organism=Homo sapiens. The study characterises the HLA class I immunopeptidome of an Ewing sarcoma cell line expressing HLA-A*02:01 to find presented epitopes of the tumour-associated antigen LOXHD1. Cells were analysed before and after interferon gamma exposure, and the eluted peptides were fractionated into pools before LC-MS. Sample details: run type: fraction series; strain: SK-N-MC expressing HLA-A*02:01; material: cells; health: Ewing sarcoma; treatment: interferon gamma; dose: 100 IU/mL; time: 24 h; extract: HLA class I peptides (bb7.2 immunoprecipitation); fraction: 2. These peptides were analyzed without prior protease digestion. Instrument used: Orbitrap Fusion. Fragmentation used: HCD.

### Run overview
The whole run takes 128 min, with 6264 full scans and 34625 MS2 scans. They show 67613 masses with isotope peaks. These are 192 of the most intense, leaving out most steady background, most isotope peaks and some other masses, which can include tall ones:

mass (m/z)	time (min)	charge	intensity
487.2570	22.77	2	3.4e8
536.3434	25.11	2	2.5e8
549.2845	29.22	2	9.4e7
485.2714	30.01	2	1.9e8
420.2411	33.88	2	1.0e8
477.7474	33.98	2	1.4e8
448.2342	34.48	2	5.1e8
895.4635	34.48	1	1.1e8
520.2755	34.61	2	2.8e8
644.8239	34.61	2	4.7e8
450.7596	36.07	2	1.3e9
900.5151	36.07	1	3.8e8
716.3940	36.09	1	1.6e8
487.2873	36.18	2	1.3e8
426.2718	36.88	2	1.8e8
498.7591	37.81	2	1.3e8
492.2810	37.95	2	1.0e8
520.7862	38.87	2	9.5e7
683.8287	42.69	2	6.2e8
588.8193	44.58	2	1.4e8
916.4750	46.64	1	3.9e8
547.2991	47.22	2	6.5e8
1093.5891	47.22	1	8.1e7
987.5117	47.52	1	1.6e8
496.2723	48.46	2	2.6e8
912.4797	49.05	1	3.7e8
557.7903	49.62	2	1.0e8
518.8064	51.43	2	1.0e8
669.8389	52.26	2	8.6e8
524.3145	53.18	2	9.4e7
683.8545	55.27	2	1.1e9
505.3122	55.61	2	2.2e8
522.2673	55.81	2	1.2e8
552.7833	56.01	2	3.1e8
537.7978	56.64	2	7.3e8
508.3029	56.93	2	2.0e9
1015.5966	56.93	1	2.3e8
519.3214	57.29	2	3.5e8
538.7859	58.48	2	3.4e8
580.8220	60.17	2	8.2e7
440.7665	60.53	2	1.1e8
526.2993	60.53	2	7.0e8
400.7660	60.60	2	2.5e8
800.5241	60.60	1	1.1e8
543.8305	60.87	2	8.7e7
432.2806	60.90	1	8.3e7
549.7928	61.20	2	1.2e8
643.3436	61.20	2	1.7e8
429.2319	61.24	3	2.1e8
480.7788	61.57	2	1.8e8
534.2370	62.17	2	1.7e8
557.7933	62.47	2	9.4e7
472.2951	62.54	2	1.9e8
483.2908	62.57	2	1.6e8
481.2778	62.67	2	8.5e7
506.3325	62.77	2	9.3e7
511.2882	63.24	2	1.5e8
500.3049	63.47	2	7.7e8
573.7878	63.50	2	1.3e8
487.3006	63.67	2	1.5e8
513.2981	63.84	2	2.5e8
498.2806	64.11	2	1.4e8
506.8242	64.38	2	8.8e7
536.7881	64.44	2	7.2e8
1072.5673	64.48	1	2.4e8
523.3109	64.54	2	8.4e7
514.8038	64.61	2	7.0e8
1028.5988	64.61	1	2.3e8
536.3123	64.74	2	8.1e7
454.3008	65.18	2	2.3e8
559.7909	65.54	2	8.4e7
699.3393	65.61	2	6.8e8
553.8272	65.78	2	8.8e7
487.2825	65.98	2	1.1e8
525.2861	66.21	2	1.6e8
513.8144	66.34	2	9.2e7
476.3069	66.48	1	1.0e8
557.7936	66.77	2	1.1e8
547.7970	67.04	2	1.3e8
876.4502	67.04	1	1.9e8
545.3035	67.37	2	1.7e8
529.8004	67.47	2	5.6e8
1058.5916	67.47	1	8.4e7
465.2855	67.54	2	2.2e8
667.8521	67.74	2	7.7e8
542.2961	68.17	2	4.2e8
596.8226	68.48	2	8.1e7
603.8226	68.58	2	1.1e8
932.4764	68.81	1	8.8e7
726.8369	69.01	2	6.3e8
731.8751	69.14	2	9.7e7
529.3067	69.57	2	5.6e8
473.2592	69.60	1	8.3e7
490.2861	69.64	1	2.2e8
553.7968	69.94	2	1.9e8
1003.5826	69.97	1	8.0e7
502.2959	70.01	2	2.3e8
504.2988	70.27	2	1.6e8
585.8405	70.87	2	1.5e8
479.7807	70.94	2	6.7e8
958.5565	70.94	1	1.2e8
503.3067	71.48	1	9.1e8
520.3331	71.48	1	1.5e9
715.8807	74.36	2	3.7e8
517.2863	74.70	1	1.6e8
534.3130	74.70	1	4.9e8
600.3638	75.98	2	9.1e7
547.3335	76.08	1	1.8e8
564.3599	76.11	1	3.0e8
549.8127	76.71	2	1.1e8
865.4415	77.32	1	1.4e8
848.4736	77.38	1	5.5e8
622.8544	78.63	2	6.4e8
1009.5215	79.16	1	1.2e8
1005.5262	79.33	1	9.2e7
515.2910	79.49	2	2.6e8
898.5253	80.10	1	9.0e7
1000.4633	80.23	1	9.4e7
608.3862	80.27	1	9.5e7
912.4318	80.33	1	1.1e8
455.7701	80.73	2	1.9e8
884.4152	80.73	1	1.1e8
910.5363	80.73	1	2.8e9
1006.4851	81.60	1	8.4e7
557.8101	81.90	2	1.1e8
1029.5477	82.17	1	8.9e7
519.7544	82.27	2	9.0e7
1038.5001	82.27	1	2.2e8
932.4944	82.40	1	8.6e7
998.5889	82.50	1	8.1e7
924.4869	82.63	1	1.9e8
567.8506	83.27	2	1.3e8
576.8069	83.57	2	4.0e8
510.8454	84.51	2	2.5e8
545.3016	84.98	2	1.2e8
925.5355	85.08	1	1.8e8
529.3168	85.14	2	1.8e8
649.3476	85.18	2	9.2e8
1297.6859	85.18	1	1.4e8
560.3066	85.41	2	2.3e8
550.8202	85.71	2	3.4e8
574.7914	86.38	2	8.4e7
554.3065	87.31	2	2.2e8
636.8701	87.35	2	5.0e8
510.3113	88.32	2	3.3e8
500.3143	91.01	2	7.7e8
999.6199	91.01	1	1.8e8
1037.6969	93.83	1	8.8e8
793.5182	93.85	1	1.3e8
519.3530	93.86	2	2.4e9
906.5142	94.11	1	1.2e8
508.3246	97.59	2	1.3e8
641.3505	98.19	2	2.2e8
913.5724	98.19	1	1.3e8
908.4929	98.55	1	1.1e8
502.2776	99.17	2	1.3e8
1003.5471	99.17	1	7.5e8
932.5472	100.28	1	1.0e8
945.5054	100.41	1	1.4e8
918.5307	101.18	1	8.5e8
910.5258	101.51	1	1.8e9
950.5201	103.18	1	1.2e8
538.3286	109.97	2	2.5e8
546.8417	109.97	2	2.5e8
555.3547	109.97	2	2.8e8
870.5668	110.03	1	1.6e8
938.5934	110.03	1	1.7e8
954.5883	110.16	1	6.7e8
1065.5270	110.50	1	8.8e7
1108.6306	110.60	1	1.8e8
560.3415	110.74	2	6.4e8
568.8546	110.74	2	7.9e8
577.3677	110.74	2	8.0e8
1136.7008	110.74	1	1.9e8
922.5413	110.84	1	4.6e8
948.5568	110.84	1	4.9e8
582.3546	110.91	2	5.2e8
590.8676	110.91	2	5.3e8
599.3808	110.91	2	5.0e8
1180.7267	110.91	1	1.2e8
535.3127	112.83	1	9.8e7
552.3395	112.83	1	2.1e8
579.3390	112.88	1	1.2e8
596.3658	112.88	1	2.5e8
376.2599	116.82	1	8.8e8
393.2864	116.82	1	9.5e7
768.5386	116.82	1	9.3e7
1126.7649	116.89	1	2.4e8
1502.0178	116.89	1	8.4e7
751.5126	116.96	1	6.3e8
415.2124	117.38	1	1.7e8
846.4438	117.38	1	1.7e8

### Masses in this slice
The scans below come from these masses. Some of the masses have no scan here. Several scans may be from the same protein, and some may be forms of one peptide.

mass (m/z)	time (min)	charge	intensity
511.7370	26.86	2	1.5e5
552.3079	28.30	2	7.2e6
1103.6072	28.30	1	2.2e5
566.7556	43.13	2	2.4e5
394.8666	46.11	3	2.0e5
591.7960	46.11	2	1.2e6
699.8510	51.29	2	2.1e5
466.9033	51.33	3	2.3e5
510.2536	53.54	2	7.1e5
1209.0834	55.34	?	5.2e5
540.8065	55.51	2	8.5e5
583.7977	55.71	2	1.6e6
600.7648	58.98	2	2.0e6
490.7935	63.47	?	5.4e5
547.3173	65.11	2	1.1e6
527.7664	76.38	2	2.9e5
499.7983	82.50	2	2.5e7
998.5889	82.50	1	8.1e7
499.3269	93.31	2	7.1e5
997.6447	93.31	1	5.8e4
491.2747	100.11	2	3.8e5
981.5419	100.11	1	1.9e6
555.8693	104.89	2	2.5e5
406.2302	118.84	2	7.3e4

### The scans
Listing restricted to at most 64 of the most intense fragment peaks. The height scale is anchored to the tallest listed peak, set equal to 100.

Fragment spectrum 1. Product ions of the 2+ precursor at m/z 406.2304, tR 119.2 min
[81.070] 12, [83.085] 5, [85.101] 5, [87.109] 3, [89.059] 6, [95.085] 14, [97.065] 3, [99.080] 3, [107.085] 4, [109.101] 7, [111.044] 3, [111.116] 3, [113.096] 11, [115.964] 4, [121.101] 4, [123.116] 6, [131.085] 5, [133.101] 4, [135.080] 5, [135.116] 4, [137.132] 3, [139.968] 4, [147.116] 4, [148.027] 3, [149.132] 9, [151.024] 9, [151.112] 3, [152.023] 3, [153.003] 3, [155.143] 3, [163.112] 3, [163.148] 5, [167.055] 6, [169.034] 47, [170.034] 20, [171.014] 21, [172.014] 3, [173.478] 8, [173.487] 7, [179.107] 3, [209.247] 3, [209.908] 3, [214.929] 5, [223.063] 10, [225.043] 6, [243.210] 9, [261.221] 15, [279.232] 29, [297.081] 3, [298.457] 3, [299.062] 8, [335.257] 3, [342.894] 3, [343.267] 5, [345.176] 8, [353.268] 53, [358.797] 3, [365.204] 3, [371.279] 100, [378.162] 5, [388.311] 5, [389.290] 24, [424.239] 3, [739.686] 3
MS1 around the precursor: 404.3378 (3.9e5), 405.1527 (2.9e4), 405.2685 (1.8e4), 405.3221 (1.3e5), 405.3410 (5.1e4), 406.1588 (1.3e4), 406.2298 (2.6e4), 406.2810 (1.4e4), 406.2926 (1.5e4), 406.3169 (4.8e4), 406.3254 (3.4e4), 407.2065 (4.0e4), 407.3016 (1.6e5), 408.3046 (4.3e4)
Proposed sequence: unassigned

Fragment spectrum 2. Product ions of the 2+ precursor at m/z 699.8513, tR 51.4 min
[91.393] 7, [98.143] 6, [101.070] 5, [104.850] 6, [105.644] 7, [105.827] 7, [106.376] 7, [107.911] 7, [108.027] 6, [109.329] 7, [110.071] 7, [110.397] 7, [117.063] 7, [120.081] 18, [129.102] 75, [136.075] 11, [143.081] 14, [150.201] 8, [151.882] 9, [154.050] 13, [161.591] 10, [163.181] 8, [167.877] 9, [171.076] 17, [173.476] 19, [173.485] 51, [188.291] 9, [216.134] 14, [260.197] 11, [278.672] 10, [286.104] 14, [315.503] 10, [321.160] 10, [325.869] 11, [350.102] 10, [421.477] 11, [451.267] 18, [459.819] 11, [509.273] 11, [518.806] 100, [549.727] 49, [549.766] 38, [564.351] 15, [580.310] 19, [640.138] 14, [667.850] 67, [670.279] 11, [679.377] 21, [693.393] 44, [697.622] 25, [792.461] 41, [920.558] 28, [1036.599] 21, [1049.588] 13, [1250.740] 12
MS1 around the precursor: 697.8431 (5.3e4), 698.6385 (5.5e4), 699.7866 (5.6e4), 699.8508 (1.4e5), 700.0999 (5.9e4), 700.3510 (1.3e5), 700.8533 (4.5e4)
Proposed sequence: SM(ox)DEKVELYRI 99%
Protein: Cytochrome c oxidase subunit 4 isoform 1, mitochondrial (COX4I1, P13073)
Identified fragments:
[91.393] 7 "none", [98.143] 6 "none", [101.070] 5 "none", [104.850] 6 "none", [105.644] 7 "none", [105.827] 7 "none", [106.376] 7 "none", [107.911] 7 "none", [108.027] 6 "none", [109.329] 7 "none", [110.071] 7 "none", [110.397] 7 "none", [117.063] 7 "none", [120.081] 18 "none", [129.102] 75 "none", [136.075] 11 "Imm-Y", [143.081] 14 "none", [150.201] 8 "none", [151.882] 9 "none", [154.050] 13 "none", [161.591] 10 "none", [163.181] 8 "none", [167.877] 9 "none", [171.076] 17 "b2-CH4SO", [173.476] 19 "none", [173.485] 51 "none", [188.291] 9 "none", [216.134] 14 "none", [260.197] 11 "none", [278.672] 10 "none", [286.104] 14 "b3-CH4SO", [315.503] 10 "none", [321.160] 10 "none", [325.869] 11 "none", [350.102] 10 "b3", [421.477] 11 "none", [451.267] 18 "y3", [459.819] 11 "none", [509.273] 11 "none", [518.806] 100 "none", [549.727] 49 "none", [549.766] 38 "none", [564.351] 15 "y4", [580.310] 19 "none", [640.138] 14 "none", [667.850] 67 "precursor-CH4SO^2", [670.279] 11 "none", [679.377] 21 "none", [693.393] 44 "y5", [697.622] 25 "none", [792.461] 41 "y6", [920.558] 28 "y7", [1036.599] 21 "none", [1049.588] 13 "none", [1250.740] 12 "none"

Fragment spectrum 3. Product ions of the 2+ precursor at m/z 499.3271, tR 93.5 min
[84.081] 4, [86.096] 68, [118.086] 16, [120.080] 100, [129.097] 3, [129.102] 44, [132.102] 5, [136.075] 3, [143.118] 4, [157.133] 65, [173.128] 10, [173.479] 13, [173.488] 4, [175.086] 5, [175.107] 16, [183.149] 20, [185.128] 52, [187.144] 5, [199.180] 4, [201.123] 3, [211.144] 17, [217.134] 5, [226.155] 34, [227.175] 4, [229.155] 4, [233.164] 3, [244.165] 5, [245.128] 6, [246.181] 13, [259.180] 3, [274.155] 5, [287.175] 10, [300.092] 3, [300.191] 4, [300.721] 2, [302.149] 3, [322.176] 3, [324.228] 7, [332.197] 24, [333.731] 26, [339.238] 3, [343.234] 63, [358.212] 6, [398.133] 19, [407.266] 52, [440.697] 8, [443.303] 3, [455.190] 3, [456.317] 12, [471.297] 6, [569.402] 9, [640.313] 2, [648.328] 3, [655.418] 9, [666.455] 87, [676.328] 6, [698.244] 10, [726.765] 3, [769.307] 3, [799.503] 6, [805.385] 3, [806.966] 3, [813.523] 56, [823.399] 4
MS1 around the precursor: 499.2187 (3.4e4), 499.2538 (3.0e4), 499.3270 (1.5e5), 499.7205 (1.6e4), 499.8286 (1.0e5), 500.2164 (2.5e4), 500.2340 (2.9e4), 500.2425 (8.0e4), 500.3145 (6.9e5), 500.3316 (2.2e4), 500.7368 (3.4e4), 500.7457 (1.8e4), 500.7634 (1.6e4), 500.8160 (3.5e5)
Proposed sequence: ALFPLLPKV 99%
Protein: E3 SUMO-protein ligase ZBED1 (ZBED1, O96006)
Identified fragments:
[84.081] 4 "Imm-K-NH3", [86.096] 68 "Imm-L/I", [118.086] 16 "y1", [120.080] 100 "Imm-F", [129.097] 3 "none", [129.102] 44 "none", [132.102] 5 "none", [136.075] 3 "none", [143.118] 4 "none", [157.133] 65 "a2", [173.128] 10 "none", [173.479] 13 "none", [173.488] 4 "none", [175.086] 5 "none", [175.107] 16 "none", [183.149] 20 "internal-PL-CO", [185.128] 52 "b2", [187.144] 5 "none", [199.180] 4 "internal-LL-CO", [201.123] 3 "none", [211.144] 17 "internal-PL", [217.134] 5 "internal-FP-CO", [226.155] 34 "internal-PK", [227.175] 4 "internal-LL", [229.155] 4 "y2-NH3", [233.164] 3 "none", [244.165] 5 "none", [245.128] 6 "internal-FP", [246.181] 13 "y2", [259.180] 3 "none", [274.155] 5 "none", [287.175] 10 "none", [300.092] 3 "none", [300.191] 4 "none", [300.721] 2 "none", [302.149] 3 "none", [322.176] 3 "none", [324.228] 7 "internal-PLL", [332.197] 24 "b3", [333.731] 26 "y6^2", [339.238] 3 "internal-LPK", [343.234] 63 "y3", [358.212] 6 "internal-LFP", [398.133] 19 "none", [407.266] 52 "y7^2", [440.697] 8 "none", [443.303] 3 "none", [455.190] 3 "none", [456.317] 12 "y4", [471.297] 6 "internal-LFPL", [569.402] 9 "y5", [640.313] 2 "none", [648.328] 3 "none", [655.418] 9 "b6", [666.455] 87 "y6", [676.328] 6 "none", [698.244] 10 "none", [726.765] 3 "none", [769.307] 3 "none", [799.503] 6 "none", [805.385] 3 "none", [806.966] 3 "none", [813.523] 56 "y7", [823.399] 4 "none"

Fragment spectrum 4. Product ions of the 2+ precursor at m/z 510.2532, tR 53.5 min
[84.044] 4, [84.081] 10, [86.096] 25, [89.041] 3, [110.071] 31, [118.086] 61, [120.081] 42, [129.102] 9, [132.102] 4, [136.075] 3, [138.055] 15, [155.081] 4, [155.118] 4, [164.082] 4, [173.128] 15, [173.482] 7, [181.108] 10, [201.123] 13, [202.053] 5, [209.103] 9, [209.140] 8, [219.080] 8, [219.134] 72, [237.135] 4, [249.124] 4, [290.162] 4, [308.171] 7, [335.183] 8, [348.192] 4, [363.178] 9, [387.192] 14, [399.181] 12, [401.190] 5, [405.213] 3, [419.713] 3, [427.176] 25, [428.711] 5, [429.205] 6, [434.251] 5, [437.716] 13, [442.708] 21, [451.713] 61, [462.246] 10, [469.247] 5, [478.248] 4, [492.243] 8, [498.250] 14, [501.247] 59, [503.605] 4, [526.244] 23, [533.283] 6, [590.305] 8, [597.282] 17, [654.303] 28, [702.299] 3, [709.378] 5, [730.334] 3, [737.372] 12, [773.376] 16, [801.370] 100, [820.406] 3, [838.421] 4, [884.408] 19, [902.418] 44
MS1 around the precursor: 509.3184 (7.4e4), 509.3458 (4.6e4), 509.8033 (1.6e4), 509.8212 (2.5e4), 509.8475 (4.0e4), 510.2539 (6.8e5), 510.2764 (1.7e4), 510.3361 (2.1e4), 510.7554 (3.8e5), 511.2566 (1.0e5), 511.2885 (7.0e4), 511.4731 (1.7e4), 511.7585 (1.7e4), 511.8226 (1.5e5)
Proposed sequence: AM(ox)AHVAGFTV 99%
Protein: Oxaloacetate tautomerase FAHD2B, mitochondrial (FAHD2B, Q6P2I3) (or a close relative)
Identified fragments:
[84.044] 4 "none", [84.081] 10 "none", [86.096] 25 "none", [89.041] 3 "none", [110.071] 31 "Imm-H", [118.086] 61 "y1", [120.081] 42 "Imm-F", [129.102] 9 "none", [132.102] 4 "none", [136.075] 3 "none", [138.055] 15 "none", [155.081] 4 "b2-CH4SO", [155.118] 4 "none", [164.082] 4 "none", [173.128] 15 "none", [173.482] 7 "none", [181.108] 10 "internal-AH-CO", [201.123] 13 "y2-H2O", [202.053] 5 "none", [209.103] 9 "internal-AH", [209.140] 8 "internal-HV-CO", [219.080] 8 "b2", [219.134] 72 "y2", [237.135] 4 "internal-HV", [249.124] 4 "internal-FT", [290.162] 4 "none", [308.171] 7 "internal-AHV", [335.183] 8 "none", [348.192] 4 "y3-H2O", [363.178] 9 "b4-CH4SO", [387.192] 14 "none", [399.181] 12 "a4", [401.190] 5 "b8^2", [405.213] 3 "y4-H2O", [419.713] 3 "none", [427.176] 25 "b4", [428.711] 5 "none", [429.205] 6 "none", [434.251] 5 "none", [437.716] 13 "none", [442.708] 21 "b9-H2O^2", [451.713] 61 "b9^2", [462.246] 10 "b5-CH4SO", [469.247] 5 "none", [478.248] 4 "none", [492.243] 8 "none", [498.250] 14 "a5", [501.247] 59 "precursor-H2O^2", [503.605] 4 "none", [526.244] 23 "b5", [533.283] 6 "b6-CH4SO", [590.305] 8 "b7-CH4SO", [597.282] 17 "b6", [654.303] 28 "b7", [702.299] 3 "none", [709.378] 5 "none", [730.334] 3 "none", [737.372] 12 "b8-CH4SO", [773.376] 16 "a8", [801.370] 100 "b8", [820.406] 3 "none", [838.421] 4 "b9-CH4SO", [884.408] 19 "b9-H2O", [902.418] 44 "b9"

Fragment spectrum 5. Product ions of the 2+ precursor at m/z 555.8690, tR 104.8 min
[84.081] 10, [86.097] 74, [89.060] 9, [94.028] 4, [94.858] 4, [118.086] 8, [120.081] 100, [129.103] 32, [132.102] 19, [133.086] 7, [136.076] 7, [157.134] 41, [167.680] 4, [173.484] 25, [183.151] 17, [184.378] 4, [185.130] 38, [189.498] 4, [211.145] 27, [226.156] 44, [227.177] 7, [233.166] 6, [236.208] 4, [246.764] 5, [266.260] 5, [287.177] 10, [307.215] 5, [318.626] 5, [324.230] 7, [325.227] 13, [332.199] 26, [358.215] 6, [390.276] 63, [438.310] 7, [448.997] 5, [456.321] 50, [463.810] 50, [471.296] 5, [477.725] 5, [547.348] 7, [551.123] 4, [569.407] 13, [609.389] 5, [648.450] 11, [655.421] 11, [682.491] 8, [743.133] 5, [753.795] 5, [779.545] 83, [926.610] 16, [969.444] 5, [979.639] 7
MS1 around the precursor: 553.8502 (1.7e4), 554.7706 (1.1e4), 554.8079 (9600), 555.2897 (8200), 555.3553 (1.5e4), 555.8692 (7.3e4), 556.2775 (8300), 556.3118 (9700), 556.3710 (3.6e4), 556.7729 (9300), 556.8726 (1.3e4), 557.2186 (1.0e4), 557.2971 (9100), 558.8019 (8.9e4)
Compared with scan 3, this peptide measures about 113.08 Da heavier. The peaks in common include that scan's b2, b3 and b6. Shifted by that mass, divided by the ion's charge: that scan's y3 to 456.321 (y4 here), y4 to 569.407 (y5 here), y5 to 682.491 (y6 here), y6 to 779.545 (y7 here), y6^2 to 390.276 (y7^2 here).
Proposed sequence: ALFPLLPKVL 99%
Protein: E3 SUMO-protein ligase ZBED1 (ZBED1, O96006)
Identified fragments:
[84.081] 10 "Imm-K-NH3", [86.097] 74 "Imm-L/I", [89.060] 9 "none", [94.028] 4 "none", [94.858] 4 "none", [118.086] 8 "none", [120.081] 100 "Imm-F", [129.103] 32 "none", [132.102] 19 "y1", [133.086] 7 "none", [136.076] 7 "none", [157.134] 41 "a2", [167.680] 4 "none", [173.484] 25 "none", [183.151] 17 "internal-PL-CO", [184.378] 4 "none", [185.130] 38 "b2", [189.498] 4 "none", [211.145] 27 "internal-PL", [226.156] 44 "internal-PK", [227.177] 7 "internal-LL", [233.166] 6 "none", [236.208] 4 "none", [246.764] 5 "none", [266.260] 5 "none", [287.177] 10 "none", [307.215] 5 "none", [318.626] 5 "none", [324.230] 7 "internal-PLL", [325.227] 13 "internal-PKV", [332.199] 26 "b3", [358.215] 6 "internal-LFP", [390.276] 63 "y7^2", [438.310] 7 "y4-H2O", [448.997] 5 "none", [456.321] 50 "y4", [463.810] 50 "y8^2", [471.296] 5 "internal-LFPL", [477.725] 5 "none", [547.348] 7 "none", [551.123] 4 "none", [569.407] 13 "y5", [609.389] 5 "none", [648.450] 11 "internal-PLLPKV", [655.421] 11 "b6", [682.491] 8 "y6", [743.133] 5 "none", [753.795] 5 "none", [779.545] 83 "y7", [926.610] 16 "y8", [969.444] 5 "none", [979.639] 7 "b9"

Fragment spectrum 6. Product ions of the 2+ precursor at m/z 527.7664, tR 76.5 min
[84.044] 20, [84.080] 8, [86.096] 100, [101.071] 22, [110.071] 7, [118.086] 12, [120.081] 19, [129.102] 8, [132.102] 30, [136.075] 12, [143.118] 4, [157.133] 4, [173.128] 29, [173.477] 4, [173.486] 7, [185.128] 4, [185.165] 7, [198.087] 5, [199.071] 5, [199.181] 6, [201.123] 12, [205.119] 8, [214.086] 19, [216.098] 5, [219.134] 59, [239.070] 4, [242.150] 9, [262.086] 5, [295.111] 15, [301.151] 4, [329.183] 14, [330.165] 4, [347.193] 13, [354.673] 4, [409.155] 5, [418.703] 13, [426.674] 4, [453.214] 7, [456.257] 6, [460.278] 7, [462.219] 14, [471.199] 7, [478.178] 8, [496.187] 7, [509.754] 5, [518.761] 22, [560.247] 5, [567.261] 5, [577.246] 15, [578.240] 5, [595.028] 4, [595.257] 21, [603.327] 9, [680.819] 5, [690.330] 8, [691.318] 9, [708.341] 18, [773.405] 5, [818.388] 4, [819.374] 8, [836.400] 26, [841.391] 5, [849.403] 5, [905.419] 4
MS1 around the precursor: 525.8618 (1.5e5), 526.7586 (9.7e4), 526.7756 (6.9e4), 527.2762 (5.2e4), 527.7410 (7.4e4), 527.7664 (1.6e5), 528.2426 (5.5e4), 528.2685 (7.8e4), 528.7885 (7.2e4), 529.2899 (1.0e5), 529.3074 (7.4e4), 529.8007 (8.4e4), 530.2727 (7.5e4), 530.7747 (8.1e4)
Proposed sequence: FM(ox)NSVIQSL 99%
Protein: Ubiquitin carboxyl-terminal hydrolase 19 (USP19, O94966)
Identified fragments:
[84.044] 20 "Imm-Q-NH3", [84.080] 8 "none", [86.096] 100 "Imm-L/I", [101.071] 22 "Imm-Q", [110.071] 7 "none", [118.086] 12 "none", [120.081] 19 "Imm-F", [129.102] 8 "none", [132.102] 30 "y1", [136.075] 12 "none", [143.118] 4 "none", [157.133] 4 "none", [173.128] 29 "none", [173.477] 4 "none", [173.486] 7 "none", [185.128] 4 "none", [185.165] 7 "none", [198.087] 5 "internal-QS-H2O", [199.071] 5 "none", [199.181] 6 "none", [201.123] 12 "y2-H2O", [205.119] 8 "none", [214.086] 19 "none", [216.098] 5 "internal-QS", [219.134] 59 "y2", [239.070] 4 "none", [242.150] 9 "internal-IQ", [262.086] 5 "internal-M(ox)N", [295.111] 15 "b2", [301.151] 4 "internal-NSV", [329.183] 14 "y3-H2O", [330.165] 4 "y3-NH3", [347.193] 13 "y3", [354.673] 4 "none", [409.155] 5 "b3", [418.703] 13 "none", [426.674] 4 "none", [453.214] 7 "none", [456.257] 6 "none", [460.278] 7 "y4", [462.219] 14 "none", [471.199] 7 "none", [478.178] 8 "b4-H2O", [496.187] 7 "b4", [509.754] 5 "none", [518.761] 22 "precursor-H2O^2", [560.247] 5 "none", [567.261] 5 "a5", [577.246] 15 "b5-H2O", [578.240] 5 "none", [595.028] 4 "none", [595.257] 21 "b5", [603.327] 9 "none", [680.819] 5 "none", [690.330] 8 "b6-H2O", [691.318] 9 "b6-NH3", [708.341] 18 "b6", [773.405] 5 "none", [818.388] 4 "b7-H2O", [819.374] 8 "b7-NH3", [836.400] 26 "b7", [841.391] 5 "none", [849.403] 5 "none", [905.419] 4 "b8-H2O"

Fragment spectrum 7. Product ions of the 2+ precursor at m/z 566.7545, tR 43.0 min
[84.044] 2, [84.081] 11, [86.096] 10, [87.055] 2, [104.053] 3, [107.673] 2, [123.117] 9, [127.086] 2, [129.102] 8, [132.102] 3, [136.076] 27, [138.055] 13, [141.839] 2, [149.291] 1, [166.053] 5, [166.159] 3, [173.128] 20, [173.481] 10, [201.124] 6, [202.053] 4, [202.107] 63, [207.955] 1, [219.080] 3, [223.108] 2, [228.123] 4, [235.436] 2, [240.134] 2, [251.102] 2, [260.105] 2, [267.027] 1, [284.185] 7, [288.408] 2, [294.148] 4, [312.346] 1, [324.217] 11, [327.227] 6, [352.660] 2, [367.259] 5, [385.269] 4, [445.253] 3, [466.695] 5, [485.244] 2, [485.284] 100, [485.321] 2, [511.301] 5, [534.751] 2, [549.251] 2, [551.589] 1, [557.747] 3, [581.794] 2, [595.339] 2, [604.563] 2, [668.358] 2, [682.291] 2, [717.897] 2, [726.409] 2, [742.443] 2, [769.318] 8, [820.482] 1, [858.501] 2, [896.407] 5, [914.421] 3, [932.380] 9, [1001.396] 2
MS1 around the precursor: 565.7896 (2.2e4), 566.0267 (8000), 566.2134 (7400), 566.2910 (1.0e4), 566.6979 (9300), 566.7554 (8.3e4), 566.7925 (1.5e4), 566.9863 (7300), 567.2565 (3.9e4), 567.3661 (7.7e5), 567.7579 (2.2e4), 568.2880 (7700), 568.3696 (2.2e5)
Proposed sequence: SLYSEMQKM(ox) 90% or SLYSEM(ox)QKM 5%
Positional isomers that this scan does not fully resolve.
Protein: Osteopetrosis-associated transmembrane protein 1 (OSTM1, Q86WC4)
Identified fragments (top candidate):
[84.044] 2 "Imm-E-H2O", [84.081] 11 "Imm-K-NH3", [86.096] 10 "Imm-L/I", [87.055] 2 "none", [104.053] 3 "Imm-M", [107.673] 2 "none", [123.117] 9 "none", [127.086] 2 "none", [129.102] 8 "none", [132.102] 3 "none", [136.076] 27 "Imm-Y", [138.055] 13 "none", [141.839] 2 "none", [149.291] 1 "none", [166.053] 5 "y1", [166.159] 3 "none", [173.128] 20 "a2", [173.481] 10 "none", [201.124] 6 "b2", [202.053] 4 "none", [202.107] 63 "none", [207.955] 1 "none", [219.080] 3 "none", [223.108] 2 "none", [228.123] 4 "none", [235.436] 2 "none", [240.134] 2 "none", [251.102] 2 "none", [260.105] 2 "none", [267.027] 1 "none", [284.185] 7 "none", [288.408] 2 "none", [294.148] 4 "y2", [312.346] 1 "none", [324.217] 11 "none", [327.227] 6 "none", [352.660] 2 "none", [367.259] 5 "none", [385.269] 4 "none", [445.253] 3 "none", [466.695] 5 "y7^2", [485.244] 2 "none", [485.284] 100 "none", [485.321] 2 "none", [511.301] 5 "none", [534.751] 2 "precursor-CH4SO^2", [549.251] 2 "none", [551.589] 1 "none", [557.747] 3 "precursor-H2O^2", [581.794] 2 "none", [595.339] 2 "none", [604.563] 2 "none", [668.358] 2 "none", [682.291] 2 "y5", [717.897] 2 "none", [726.409] 2 "none", [742.443] 2 "none", [769.318] 8 "y6", [820.482] 1 "none", [858.501] 2 "none", [896.407] 5 "none", [914.421] 3 "none", [932.380] 9 "y7", [1001.396] 2 "none"

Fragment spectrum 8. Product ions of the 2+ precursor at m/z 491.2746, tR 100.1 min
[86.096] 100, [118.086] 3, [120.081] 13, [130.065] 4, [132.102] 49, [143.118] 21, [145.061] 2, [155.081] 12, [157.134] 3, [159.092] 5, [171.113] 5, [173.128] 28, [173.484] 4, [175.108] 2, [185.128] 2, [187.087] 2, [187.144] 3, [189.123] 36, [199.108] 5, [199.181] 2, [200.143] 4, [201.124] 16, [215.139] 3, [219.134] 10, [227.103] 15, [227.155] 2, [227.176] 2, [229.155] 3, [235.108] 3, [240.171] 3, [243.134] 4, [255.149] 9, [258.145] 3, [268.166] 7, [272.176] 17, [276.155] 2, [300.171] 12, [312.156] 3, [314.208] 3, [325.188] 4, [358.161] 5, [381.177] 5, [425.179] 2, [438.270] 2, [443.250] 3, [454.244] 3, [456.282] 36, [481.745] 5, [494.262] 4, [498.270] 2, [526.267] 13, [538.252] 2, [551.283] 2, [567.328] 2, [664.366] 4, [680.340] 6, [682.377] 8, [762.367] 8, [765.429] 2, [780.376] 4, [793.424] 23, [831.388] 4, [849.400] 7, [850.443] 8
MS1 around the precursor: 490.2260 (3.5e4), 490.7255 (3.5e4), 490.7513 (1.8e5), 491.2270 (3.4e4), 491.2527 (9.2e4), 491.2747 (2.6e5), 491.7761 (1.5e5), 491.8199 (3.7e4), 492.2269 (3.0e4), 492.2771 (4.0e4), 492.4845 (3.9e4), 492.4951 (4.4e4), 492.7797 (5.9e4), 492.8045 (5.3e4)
Proposed sequence: WLPEPGLGL 99%
Protein: Activating molecule in BECN1-regulated autophagy protein 1 (AMBRA1, Q9C0C7)
Identified fragments:
[86.096] 100 "Imm-L/I", [118.086] 3 "none", [120.081] 13 "none", [130.065] 4 "none", [132.102] 49 "y1", [143.118] 21 "none", [145.061] 2 "none", [155.081] 12 "internal-PG", [157.134] 3 "none", [159.092] 5 "Imm-W", [171.113] 5 "y2-H2O", [173.128] 28 "none", [173.484] 4 "none", [175.108] 2 "none", [185.128] 2 "none", [187.087] 2 "none", [187.144] 3 "none", [189.123] 36 "y2", [199.108] 5 "internal-PE-CO", [199.181] 2 "none", [200.143] 4 "none", [201.124] 16 "none", [215.139] 3 "none", [219.134] 10 "none", [227.103] 15 "internal-PE", [227.155] 2 "none", [227.176] 2 "none", [229.155] 3 "none", [235.108] 3 "none", [240.171] 3 "none", [243.134] 4 "none", [255.149] 9 "none", [258.145] 3 "none", [268.166] 7 "internal-PGL", [272.176] 17 "a2", [276.155] 2 "none", [300.171] 12 "b2", [312.156] 3 "none", [314.208] 3 "none", [325.188] 4 "internal-PGLG", [358.161] 5 "none", [381.177] 5 "internal-PEPG", [425.179] 2 "none", [438.270] 2 "none", [443.250] 3 "none", [454.244] 3 "none", [456.282] 36 "y5", [481.745] 5 "none", [494.262] 4 "internal-PEPGL", [498.270] 2 "a4", [526.267] 13 "b4", [538.252] 2 "none", [551.283] 2 "internal-PEPGLG", [567.328] 2 "none", [664.366] 4 "y7-H2O", [680.340] 6 "b6", [682.377] 8 "y7", [762.367] 8 "none", [765.429] 2 "a7", [780.376] 4 "none", [793.424] 23 "b7", [831.388] 4 "none", [849.400] 7 "none", [850.443] 8 "b8"
Probably co-isolated: SLIEDFGSL, charge 2, m/z 490.75; its peaks: 201.124 -> b2 | 219.134 -> y2 | 276.155 -> y3 | 314.208 -> b3 | 443.250 -> b4 | 538.252 -> y5 | 762.367 -> b7 | 780.376 -> y7 | 849.400 -> b8

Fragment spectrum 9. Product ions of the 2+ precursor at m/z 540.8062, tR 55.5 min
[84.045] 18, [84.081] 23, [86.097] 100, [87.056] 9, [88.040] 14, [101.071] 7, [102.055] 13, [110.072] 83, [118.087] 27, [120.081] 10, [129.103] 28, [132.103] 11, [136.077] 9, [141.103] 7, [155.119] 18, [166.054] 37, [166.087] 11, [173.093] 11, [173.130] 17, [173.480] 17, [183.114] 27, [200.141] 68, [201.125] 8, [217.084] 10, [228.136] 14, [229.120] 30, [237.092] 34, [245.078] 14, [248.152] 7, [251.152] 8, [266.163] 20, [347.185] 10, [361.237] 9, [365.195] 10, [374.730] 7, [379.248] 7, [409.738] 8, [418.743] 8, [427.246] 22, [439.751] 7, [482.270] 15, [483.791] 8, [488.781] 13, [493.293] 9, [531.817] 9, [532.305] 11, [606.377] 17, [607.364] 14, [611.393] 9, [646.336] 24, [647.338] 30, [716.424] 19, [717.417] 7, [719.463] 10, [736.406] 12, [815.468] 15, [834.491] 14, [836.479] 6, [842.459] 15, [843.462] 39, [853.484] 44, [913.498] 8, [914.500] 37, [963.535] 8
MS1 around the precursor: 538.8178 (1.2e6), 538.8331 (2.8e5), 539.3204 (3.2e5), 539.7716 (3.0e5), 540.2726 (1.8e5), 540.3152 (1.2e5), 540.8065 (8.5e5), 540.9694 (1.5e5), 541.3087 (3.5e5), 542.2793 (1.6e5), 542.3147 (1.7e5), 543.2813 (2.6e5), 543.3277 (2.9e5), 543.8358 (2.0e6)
Proposed sequence: NIHKLLDEV 99%
Protein: Proteasome subunit alpha type-4 (PSMA4, P25789)
Identified fragments:
[84.045] 18 "Imm-E-H2O", [84.081] 23 "Imm-K-NH3", [86.097] 100 "Imm-L/I", [87.056] 9 "a1", [88.040] 14 "Imm-D", [101.071] 7 "none", [102.055] 13 "Imm-E", [110.072] 83 "Imm-H", [118.087] 27 "y1", [120.081] 10 "none", [129.103] 28 "none", [132.103] 11 "none", [136.077] 9 "none", [141.103] 7 "none", [155.119] 18 "none", [166.054] 37 "none", [166.087] 11 "none", [173.093] 11 "none", [173.130] 17 "none", [173.480] 17 "none", [183.114] 27 "none", [200.141] 68 "a2", [201.125] 8 "none", [217.084] 10 "internal-DE-CO", [228.136] 14 "b2", [229.120] 30 "y2-H2O", [237.092] 34 "none", [245.078] 14 "internal-DE", [248.152] 7 "none", [251.152] 8 "internal-IH", [266.163] 20 "internal-HK", [347.185] 10 "b3-H2O", [361.237] 9 "none", [365.195] 10 "b3", [374.730] 7 "none", [379.248] 7 "internal-IHK", [409.738] 8 "none", [418.743] 8 "none", [427.246] 22 "y7^2", [439.751] 7 "none", [482.270] 15 "b8^2", [483.791] 8 "y8^2", [488.781] 13 "none", [493.293] 9 "b4", [531.817] 9 "none", [532.305] 11 "none", [606.377] 17 "b5", [607.364] 14 "none", [611.393] 9 "none", [646.336] 24 "none", [647.338] 30 "none", [716.424] 19 "y6", [717.417] 7 "none", [719.463] 10 "b6", [736.406] 12 "none", [815.468] 15 "none", [834.491] 14 "b7", [836.479] 6 "none", [842.459] 15 "none", [843.462] 39 "none", [853.484] 44 "y7", [913.498] 8 "none", [914.500] 37 "none", [963.535] 8 "b8"

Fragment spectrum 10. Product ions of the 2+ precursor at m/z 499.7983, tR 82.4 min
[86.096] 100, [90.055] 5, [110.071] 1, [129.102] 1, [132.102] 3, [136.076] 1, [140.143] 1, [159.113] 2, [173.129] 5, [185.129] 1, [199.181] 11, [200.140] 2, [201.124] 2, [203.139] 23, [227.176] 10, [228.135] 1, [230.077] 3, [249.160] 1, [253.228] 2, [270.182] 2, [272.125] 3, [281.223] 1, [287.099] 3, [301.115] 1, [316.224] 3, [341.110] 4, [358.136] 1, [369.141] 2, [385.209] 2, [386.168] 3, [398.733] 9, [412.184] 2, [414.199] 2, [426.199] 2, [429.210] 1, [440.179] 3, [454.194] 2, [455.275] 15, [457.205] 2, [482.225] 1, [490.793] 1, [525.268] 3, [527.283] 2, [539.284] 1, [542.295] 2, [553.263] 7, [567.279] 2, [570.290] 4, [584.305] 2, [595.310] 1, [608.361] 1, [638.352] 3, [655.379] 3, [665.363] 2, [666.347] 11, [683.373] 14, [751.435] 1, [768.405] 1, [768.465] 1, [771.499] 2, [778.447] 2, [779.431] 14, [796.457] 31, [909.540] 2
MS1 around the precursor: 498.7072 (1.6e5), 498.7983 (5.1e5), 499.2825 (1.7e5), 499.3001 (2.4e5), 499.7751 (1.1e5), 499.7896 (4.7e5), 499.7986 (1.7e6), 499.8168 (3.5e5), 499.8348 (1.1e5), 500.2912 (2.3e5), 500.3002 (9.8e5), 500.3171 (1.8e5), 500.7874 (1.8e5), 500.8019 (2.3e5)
Proposed sequence: ILANDGVLLA 95%
Protein: Proteasome subunit alpha type-4 (PSMA4, P25789)
Identified fragments:
[86.096] 100 "Imm-L/I", [90.055] 5 "y1", [110.071] 1 "none", [129.102] 1 "none", [132.102] 3 "none", [136.076] 1 "none", [140.143] 1 "none", [159.113] 2 "none", [173.129] 5 "none", [185.129] 1 "y2-H2O", [199.181] 11 "a2", [200.140] 2 "none", [201.124] 2 "none", [203.139] 23 "y2", [227.176] 10 "b2", [228.135] 1 "none", [230.077] 3 "internal-ND", [249.160] 1 "none", [253.228] 2 "none", [270.182] 2 "internal-GVL", [272.125] 3 "internal-DGV", [281.223] 1 "none", [287.099] 3 "internal-NDG", [301.115] 1 "internal-AND", [316.224] 3 "y3", [341.110] 4 "none", [358.136] 1 "internal-ANDG", [369.141] 2 "none", [385.209] 2 "internal-DGVL", [386.168] 3 "internal-NDGV", [398.733] 9 "none", [412.184] 2 "none", [414.199] 2 "internal-LAND", [426.199] 2 "none", [429.210] 1 "none", [440.179] 3 "none", [454.194] 2 "none", [455.275] 15 "none", [457.205] 2 "none", [482.225] 1 "none", [490.793] 1 "precursor-H2O^2", [525.268] 3 "none", [527.283] 2 "b5", [539.284] 1 "none", [542.295] 2 "none", [553.263] 7 "none", [567.279] 2 "b6-NH3", [570.290] 4 "none", [584.305] 2 "b6", [595.310] 1 "none", [608.361] 1 "none", [638.352] 3 "none", [655.379] 3 "a7", [665.363] 2 "b7-H2O", [666.347] 11 "b7-NH3", [683.373] 14 "b7", [751.435] 1 "none", [768.405] 1 "none", [768.465] 1 "a8", [771.499] 2 "none", [778.447] 2 "b8-H2O", [779.431] 14 "b8-NH3", [796.457] 31 "b8", [909.540] 2 "b9"

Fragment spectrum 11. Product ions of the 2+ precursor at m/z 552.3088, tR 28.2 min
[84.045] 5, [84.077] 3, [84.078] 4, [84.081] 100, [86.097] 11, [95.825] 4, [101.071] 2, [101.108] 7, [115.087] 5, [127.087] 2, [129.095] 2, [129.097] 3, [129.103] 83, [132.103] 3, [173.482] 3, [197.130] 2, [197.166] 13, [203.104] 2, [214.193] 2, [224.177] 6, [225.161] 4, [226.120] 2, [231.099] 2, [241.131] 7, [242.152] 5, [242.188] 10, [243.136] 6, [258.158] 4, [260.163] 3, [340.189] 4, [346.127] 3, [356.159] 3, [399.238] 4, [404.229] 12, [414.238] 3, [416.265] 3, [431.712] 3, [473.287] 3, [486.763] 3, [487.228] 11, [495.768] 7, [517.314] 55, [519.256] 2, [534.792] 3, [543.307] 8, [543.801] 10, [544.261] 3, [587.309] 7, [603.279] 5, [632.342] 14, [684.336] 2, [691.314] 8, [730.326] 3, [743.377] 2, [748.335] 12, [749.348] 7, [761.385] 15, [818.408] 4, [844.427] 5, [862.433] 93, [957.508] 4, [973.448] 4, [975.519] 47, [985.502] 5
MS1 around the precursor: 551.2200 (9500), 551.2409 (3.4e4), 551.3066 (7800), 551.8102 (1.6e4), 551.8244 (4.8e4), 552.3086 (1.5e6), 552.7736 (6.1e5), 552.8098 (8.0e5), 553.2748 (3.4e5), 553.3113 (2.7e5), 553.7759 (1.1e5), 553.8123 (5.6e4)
Proposed sequence: KLTEDTRQL 99%
Protein: U6 snRNA-associated Sm-like protein LSm7 (LSM7, Q9UK45)
Identified fragments:
[84.045] 5 "Imm-E-H2O", [84.077] 3 "none", [84.078] 4 "none", [84.081] 100 "Imm-K-NH3", [86.097] 11 "Imm-L/I", [95.825] 4 "none", [101.071] 2 "Imm-Q", [101.108] 7 "a1", [115.087] 5 "none", [127.087] 2 "none", [129.095] 2 "none", [129.097] 3 "none", [129.103] 83 "none", [132.103] 3 "y1", [173.482] 3 "none", [197.130] 2 "none", [197.166] 13 "none", [203.104] 2 "internal-TE-CO", [214.193] 2 "a2", [224.177] 6 "b2-H2O", [225.161] 4 "b2-NH3", [226.120] 2 "none", [231.099] 2 "internal-TE", [241.131] 7 "none", [242.152] 5 "y2-H2O", [242.188] 10 "b2", [243.136] 6 "y2-NH3", [258.158] 4 "internal-TR", [260.163] 3 "y2", [340.189] 4 "none", [346.127] 3 "internal-TED", [356.159] 3 "none", [399.238] 4 "y3-NH3", [404.229] 12 "none", [414.238] 3 "none", [416.265] 3 "y3", [431.712] 3 "none", [473.287] 3 "none", [486.763] 3 "b8^2", [487.228] 11 "none", [495.768] 7 "none", [517.314] 55 "y4", [519.256] 2 "none", [534.792] 3 "none", [543.307] 8 "precursor-H2O^2", [543.801] 10 "precursor-NH3^2", [544.261] 3 "none", [587.309] 7 "b5", [603.279] 5 "none", [632.342] 14 "y5", [684.336] 2 "none", [691.314] 8 "none", [730.326] 3 "none", [743.377] 2 "y6-H2O", [748.335] 12 "none", [749.348] 7 "none", [761.385] 15 "y6", [818.408] 4 "none", [844.427] 5 "y7-H2O", [862.433] 93 "y7", [957.508] 4 "y8-H2O", [973.448] 4 "none", [975.519] 47 "y8", [985.502] 5 "none"
Probably co-isolated: KTM(ox)QGEGPQL, charge 2, m/z 552.77; its peaks: 414.238 -> y4 | 691.314 -> b6 | 748.335 -> b7 | 973.448 -> b9

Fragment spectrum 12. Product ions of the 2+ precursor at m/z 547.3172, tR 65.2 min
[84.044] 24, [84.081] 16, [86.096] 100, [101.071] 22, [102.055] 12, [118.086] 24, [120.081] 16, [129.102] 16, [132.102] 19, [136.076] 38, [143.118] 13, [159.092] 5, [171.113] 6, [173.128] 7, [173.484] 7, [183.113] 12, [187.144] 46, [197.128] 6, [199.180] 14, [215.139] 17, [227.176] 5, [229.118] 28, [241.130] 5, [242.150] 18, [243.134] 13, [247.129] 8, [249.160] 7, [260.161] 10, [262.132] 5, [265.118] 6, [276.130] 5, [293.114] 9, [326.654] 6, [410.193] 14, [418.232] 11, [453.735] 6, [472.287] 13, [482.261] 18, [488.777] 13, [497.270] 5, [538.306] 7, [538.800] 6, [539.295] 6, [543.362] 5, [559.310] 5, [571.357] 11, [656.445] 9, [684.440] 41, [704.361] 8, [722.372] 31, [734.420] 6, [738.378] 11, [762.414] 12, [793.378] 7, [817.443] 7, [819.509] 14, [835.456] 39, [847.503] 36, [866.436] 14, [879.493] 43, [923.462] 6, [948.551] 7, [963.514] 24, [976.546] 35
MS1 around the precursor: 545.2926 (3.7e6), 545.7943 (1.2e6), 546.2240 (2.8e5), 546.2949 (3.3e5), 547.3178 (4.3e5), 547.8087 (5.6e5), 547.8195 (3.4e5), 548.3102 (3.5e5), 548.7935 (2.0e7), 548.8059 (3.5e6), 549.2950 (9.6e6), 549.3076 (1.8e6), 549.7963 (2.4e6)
Proposed sequence: TITRVLYEV 99%
Protein: E3 SUMO-protein ligase ZBED1 (ZBED1, O96006)
Identified fragments:
[84.044] 24 "Imm-E-H2O", [84.081] 16 "none", [86.096] 100 "Imm-L/I", [101.071] 22 "none", [102.055] 12 "Imm-E", [118.086] 24 "y1", [120.081] 16 "none", [129.102] 16 "none", [132.102] 19 "none", [136.076] 38 "Imm-Y", [143.118] 13 "none", [159.092] 5 "none", [171.113] 6 "none", [173.128] 7 "none", [173.484] 7 "none", [183.113] 12 "none", [187.144] 46 "a2", [197.128] 6 "b2-H2O", [199.180] 14 "none", [215.139] 17 "b2", [227.176] 5 "none", [229.118] 28 "y2-H2O", [241.130] 5 "none", [242.150] 18 "none", [243.134] 13 "none", [247.129] 8 "y2", [249.160] 7 "none", [260.161] 10 "none", [262.132] 5 "none", [265.118] 6 "internal-YE-CO", [276.130] 5 "none", [293.114] 9 "internal-YE", [326.654] 6 "none", [410.193] 14 "y3", [418.232] 11 "none", [453.735] 6 "none", [472.287] 13 "b4", [482.261] 18 "none", [488.777] 13 "b8^2", [497.270] 5 "none", [538.306] 7 "precursor-H2O^2", [538.800] 6 "precursor-NH3^2", [539.295] 6 "none", [543.362] 5 "a5", [559.310] 5 "none", [571.357] 11 "b5", [656.445] 9 "a6", [684.440] 41 "b6", [704.361] 8 "none", [722.372] 31 "none", [734.420] 6 "none", [738.378] 11 "none", [762.414] 12 "none", [793.378] 7 "none", [817.443] 7 "none", [819.509] 14 "a7", [835.456] 39 "none", [847.503] 36 "b7", [866.436] 14 "none", [879.493] 43 "y7", [923.462] 6 "none", [948.551] 7 "a8", [963.514] 24 "none", [976.546] 35 "b8"

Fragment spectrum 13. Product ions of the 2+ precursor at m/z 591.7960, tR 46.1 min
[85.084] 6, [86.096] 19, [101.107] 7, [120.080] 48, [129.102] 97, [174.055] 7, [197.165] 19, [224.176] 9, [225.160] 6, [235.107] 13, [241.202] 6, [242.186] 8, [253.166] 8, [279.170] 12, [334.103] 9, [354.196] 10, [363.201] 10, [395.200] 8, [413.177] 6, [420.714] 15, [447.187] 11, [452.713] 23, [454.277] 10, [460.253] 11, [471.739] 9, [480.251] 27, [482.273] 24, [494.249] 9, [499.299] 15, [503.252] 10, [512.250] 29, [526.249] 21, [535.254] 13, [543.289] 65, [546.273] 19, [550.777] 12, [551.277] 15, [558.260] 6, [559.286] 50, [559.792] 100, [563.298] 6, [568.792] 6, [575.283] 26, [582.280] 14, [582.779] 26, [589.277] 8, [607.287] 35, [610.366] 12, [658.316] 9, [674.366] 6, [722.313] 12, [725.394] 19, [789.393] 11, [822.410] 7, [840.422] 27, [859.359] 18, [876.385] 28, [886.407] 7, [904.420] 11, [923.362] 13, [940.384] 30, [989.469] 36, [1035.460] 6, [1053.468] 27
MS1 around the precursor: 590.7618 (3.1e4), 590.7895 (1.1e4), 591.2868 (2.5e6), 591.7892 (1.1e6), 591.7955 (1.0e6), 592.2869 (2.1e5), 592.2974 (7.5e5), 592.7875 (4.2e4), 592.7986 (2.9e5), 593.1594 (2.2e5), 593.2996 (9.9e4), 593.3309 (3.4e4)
Proposed sequence: RM(ox)LEKDDFL 99%
Protein: DNA-directed RNA polymerase III subunit RPC4 (POLR3D, P05423)
Identified fragments:
[85.084] 6 "none", [86.096] 19 "Imm-L/I", [101.107] 7 "Imm-K", [120.080] 48 "Imm-F", [129.102] 97 "none", [174.055] 7 "none", [197.165] 19 "none", [224.176] 9 "none", [225.160] 6 "none", [235.107] 13 "none", [241.202] 6 "none", [242.186] 8 "none", [253.166] 8 "none", [279.170] 12 "y2", [334.103] 9 "none", [354.196] 10 "none", [363.201] 10 "none", [395.200] 8 "b6^2", [413.177] 6 "none", [420.714] 15 "none", [447.187] 11 "none", [452.713] 23 "b7^2", [454.277] 10 "none", [460.253] 11 "none", [471.739] 9 "none", [480.251] 27 "none", [482.273] 24 "b4-CH4SO", [494.249] 9 "none", [499.299] 15 "none", [503.252] 10 "none", [512.250] 29 "none", [526.249] 21 "b8^2", [535.254] 13 "none", [543.289] 65 "none", [546.273] 19 "b4", [550.777] 12 "none", [551.277] 15 "none", [558.260] 6 "none", [559.286] 50 "none", [559.792] 100 "precursor-CH4SO^2", [563.298] 6 "none", [568.792] 6 "none", [575.283] 26 "none", [582.280] 14 "none", [582.779] 26 "none", [589.277] 8 "none", [607.287] 35 "none", [610.366] 12 "b5-CH4SO", [658.316] 9 "none", [674.366] 6 "b5", [722.313] 12 "none", [725.394] 19 "b6-CH4SO", [789.393] 11 "b6", [822.410] 7 "none", [840.422] 27 "b7-CH4SO", [859.359] 18 "none", [876.385] 28 "none", [886.407] 7 "b7-H2O", [904.420] 11 "b7", [923.362] 13 "none", [940.384] 30 "none", [989.469] 36 "none", [1035.460] 6 "none", [1053.468] 27 "none"

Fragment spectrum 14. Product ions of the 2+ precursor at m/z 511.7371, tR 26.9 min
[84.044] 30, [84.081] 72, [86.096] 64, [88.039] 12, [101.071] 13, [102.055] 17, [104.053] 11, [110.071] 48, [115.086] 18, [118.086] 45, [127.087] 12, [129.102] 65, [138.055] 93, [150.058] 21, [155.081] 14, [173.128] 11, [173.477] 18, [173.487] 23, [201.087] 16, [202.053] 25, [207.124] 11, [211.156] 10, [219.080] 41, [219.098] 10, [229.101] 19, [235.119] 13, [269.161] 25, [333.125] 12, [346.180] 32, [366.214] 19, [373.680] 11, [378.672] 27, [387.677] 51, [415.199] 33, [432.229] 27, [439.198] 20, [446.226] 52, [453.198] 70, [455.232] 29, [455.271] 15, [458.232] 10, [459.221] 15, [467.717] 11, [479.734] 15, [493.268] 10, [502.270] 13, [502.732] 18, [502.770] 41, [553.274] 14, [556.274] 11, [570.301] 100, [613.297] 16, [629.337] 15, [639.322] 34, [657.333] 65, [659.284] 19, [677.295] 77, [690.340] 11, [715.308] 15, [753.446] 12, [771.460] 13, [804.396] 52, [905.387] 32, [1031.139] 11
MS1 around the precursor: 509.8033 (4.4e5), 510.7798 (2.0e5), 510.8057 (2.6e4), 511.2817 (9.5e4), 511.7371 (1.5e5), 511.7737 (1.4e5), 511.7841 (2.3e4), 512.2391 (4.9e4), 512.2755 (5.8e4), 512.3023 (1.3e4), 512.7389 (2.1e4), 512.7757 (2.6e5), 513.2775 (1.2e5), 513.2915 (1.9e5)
Proposed sequence: AM(ox)NKESPMV 99%
Protein: Telomerase-binding protein EST1A (SMG6, Q86US8)
Identified fragments:
[84.044] 30 "Imm-E-H2O", [84.081] 72 "Imm-K-NH3", [86.096] 64 "none", [88.039] 12 "none", [101.071] 13 "none", [102.055] 17 "Imm-E", [104.053] 11 "Imm-M", [110.071] 48 "none", [115.086] 18 "none", [118.086] 45 "y1", [127.087] 12 "none", [129.102] 65 "none", [138.055] 93 "none", [150.058] 21 "none", [155.081] 14 "b2-CH4SO", [173.128] 11 "none", [173.477] 18 "none", [173.487] 23 "none", [201.087] 16 "none", [202.053] 25 "none", [207.124] 11 "none", [211.156] 10 "none", [219.080] 41 "b2", [219.098] 10 "none", [229.101] 19 "none", [235.119] 13 "none", [269.161] 25 "none", [333.125] 12 "b3", [346.180] 32 "y3", [366.214] 19 "none", [373.680] 11 "none", [378.672] 27 "b7-H2O^2", [387.677] 51 "b7^2", [415.199] 33 "y4-H2O", [432.229] 27 "none", [439.198] 20 "none", [446.226] 52 "none", [453.198] 70 "b8^2", [455.232] 29 "none", [455.271] 15 "none", [458.232] 10 "none", [459.221] 15 "internal-NKES", [467.717] 11 "none", [479.734] 15 "precursor-CH4SO^2", [493.268] 10 "none", [502.270] 13 "none", [502.732] 18 "precursor-H2O^2", [502.770] 41 "none", [553.274] 14 "none", [556.274] 11 "none", [570.301] 100 "none", [613.297] 16 "b6-CH4SO", [629.337] 15 "none", [639.322] 34 "none", [657.333] 65 "none", [659.284] 19 "b6-H2O", [677.295] 77 "b6", [690.340] 11 "none", [715.308] 15 "none", [753.446] 12 "none", [771.460] 13 "none", [804.396] 52 "y7", [905.387] 32 "b8", [1031.139] 11 "none"

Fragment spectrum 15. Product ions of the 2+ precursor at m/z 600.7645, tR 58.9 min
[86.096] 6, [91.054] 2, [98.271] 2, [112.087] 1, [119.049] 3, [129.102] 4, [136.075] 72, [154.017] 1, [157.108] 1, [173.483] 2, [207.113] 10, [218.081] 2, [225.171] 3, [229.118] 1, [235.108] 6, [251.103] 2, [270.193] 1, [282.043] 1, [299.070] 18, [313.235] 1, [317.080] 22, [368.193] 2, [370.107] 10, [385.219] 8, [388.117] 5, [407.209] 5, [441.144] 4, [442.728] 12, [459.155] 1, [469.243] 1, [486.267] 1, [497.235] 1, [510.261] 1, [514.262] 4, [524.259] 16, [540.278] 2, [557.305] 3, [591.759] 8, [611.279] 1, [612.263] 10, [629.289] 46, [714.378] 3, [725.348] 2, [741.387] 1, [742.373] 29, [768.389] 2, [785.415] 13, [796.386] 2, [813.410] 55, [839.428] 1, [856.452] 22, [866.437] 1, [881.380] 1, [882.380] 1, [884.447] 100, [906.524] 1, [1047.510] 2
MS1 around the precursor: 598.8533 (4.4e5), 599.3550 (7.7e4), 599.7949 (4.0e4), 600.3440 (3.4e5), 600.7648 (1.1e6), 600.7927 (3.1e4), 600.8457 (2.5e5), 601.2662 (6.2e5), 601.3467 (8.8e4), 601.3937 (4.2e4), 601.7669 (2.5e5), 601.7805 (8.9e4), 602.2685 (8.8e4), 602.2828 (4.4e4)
Proposed sequence: no confident match

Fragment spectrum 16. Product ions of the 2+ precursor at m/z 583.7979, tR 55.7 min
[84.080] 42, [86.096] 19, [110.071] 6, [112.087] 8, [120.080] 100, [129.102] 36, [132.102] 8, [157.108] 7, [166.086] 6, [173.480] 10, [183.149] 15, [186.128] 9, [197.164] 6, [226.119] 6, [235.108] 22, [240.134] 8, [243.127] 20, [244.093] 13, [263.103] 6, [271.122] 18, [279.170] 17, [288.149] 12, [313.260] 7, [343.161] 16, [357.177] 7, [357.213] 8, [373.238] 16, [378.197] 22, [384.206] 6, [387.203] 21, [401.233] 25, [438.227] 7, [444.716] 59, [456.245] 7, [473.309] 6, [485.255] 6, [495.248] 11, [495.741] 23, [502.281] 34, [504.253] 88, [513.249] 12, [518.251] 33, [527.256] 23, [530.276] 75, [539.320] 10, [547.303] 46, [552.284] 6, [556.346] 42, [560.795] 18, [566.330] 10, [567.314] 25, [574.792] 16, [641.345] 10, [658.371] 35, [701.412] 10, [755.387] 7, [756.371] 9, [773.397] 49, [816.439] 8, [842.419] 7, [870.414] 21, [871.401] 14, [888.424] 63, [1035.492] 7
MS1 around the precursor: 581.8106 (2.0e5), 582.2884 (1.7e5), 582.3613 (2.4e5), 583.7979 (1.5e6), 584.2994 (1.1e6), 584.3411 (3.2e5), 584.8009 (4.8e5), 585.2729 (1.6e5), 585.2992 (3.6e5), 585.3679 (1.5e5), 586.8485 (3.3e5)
Against scan 13, this peptide measures about 16.00 Da lighter. The peaks in common include scan 13's y2. Moved by the same mass, divided by the ion's charge: scan 13's b4 to 530.276, b5 to 658.371, b6 to 773.397, b6^2 to 387.203, b7 to 888.424.
Proposed sequence: RMLEKDDFL 99%
Protein: DNA-directed RNA polymerase III subunit RPC4 (POLR3D, P05423)
Identified fragments:
[84.080] 42 "Imm-K-NH3", [86.096] 19 "Imm-L/I", [110.071] 6 "none", [112.087] 8 "Imm-R-NH3", [120.080] 100 "Imm-F", [129.102] 36 "none", [132.102] 8 "y1", [157.108] 7 "none", [166.086] 6 "none", [173.480] 10 "none", [183.149] 15 "none", [186.128] 9 "none", [197.164] 6 "none", [226.119] 6 "none", [235.108] 22 "internal-DF-CO", [240.134] 8 "none", [243.127] 20 "none", [244.093] 13 "none", [263.103] 6 "internal-DF", [271.122] 18 "b2-NH3", [279.170] 17 "y2", [288.149] 12 "b2", [313.260] 7 "none", [343.161] 16 "none", [357.177] 7 "none", [357.213] 8 "none", [373.238] 16 "a3", [378.197] 22 "b6-H2O^2", [384.206] 6 "b3-NH3", [387.203] 21 "b6^2", [401.233] 25 "b3", [438.227] 7 "none", [444.716] 59 "b7^2", [456.245] 7 "none", [473.309] 6 "none", [485.255] 6 "none", [495.248] 11 "none", [495.741] 23 "none", [502.281] 34 "a4", [504.253] 88 "none", [513.249] 12 "b4-NH3", [518.251] 33 "b8^2", [527.256] 23 "none", [530.276] 75 "b4", [539.320] 10 "none", [547.303] 46 "none", [552.284] 6 "none", [556.346] 42 "none", [560.795] 18 "none", [566.330] 10 "none", [567.314] 25 "none", [574.792] 16 "precursor-H2O^2", [641.345] 10 "b5-NH3", [658.371] 35 "b5", [701.412] 10 "none", [755.387] 7 "b6-H2O", [756.371] 9 "b6-NH3", [773.397] 49 "b6", [816.439] 8 "none", [842.419] 7 "none", [870.414] 21 "b7-H2O", [871.401] 14 "b7-NH3", [888.424] 63 "b7", [1035.492] 7 "b8"

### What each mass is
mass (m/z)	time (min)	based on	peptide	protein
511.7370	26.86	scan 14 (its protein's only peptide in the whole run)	AM(ox)NKESPMV	SMG6 (rests on one peptide)
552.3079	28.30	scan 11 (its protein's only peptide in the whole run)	KLTEDTRQL	LSM7 (rests on one peptide)
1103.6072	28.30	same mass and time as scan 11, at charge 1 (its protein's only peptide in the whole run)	KLTEDTRQL	LSM7 (rests on one peptide)
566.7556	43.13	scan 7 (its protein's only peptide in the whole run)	SLYSEMQKM(ox) (site uncertain)	OSTM1 (rests on one peptide)
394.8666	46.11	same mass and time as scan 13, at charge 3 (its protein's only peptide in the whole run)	RM(ox)LEKDDFL	POLR3D (rests on one peptide)
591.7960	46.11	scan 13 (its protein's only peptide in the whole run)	RM(ox)LEKDDFL	POLR3D (rests on one peptide)
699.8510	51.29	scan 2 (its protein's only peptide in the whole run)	SM(ox)DEKVELYRI	COX4I1 (rests on one peptide)
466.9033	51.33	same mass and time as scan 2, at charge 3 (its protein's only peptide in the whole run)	SM(ox)DEKVELYRI	COX4I1 (rests on one peptide)
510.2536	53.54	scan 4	AM(ox)AHVAGFTV	FAHD2B (or a close relative)
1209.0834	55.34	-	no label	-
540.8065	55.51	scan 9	NIHKLLDEV	PSMA4
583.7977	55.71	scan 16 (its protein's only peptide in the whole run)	RMLEKDDFL	POLR3D (rests on one peptide)
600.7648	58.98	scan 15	no label	-
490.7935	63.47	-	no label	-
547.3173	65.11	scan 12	TITRVLYEV	ZBED1
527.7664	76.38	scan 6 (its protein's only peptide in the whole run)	FM(ox)NSVIQSL	USP19 (rests on one peptide)
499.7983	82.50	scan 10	ILANDGVLLA	PSMA4
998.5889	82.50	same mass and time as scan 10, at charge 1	ILANDGVLLA	PSMA4
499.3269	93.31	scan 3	ALFPLLPKV	ZBED1
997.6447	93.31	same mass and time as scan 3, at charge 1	ALFPLLPKV	ZBED1
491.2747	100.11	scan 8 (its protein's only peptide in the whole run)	WLPEPGLGL	AMBRA1 (rests on one peptide)
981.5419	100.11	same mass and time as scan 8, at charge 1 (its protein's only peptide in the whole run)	WLPEPGLGL	AMBRA1 (rests on one peptide)
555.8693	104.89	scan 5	ALFPLLPKVL	ZBED1
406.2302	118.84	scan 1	no label	-

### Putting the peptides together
- Scans 3, 5 and 12: 3 peptides of E3 SUMO-protein ligase ZBED1 (ZBED1, O96006). These scans cover residues 246-254 and 596-605 of its 694 residues.
- Scans 9 and 10: 2 peptides of Proteasome subunit alpha type-4 (PSMA4, P25789). These scans cover residues 37-46 and 51-59 of its 261 residues.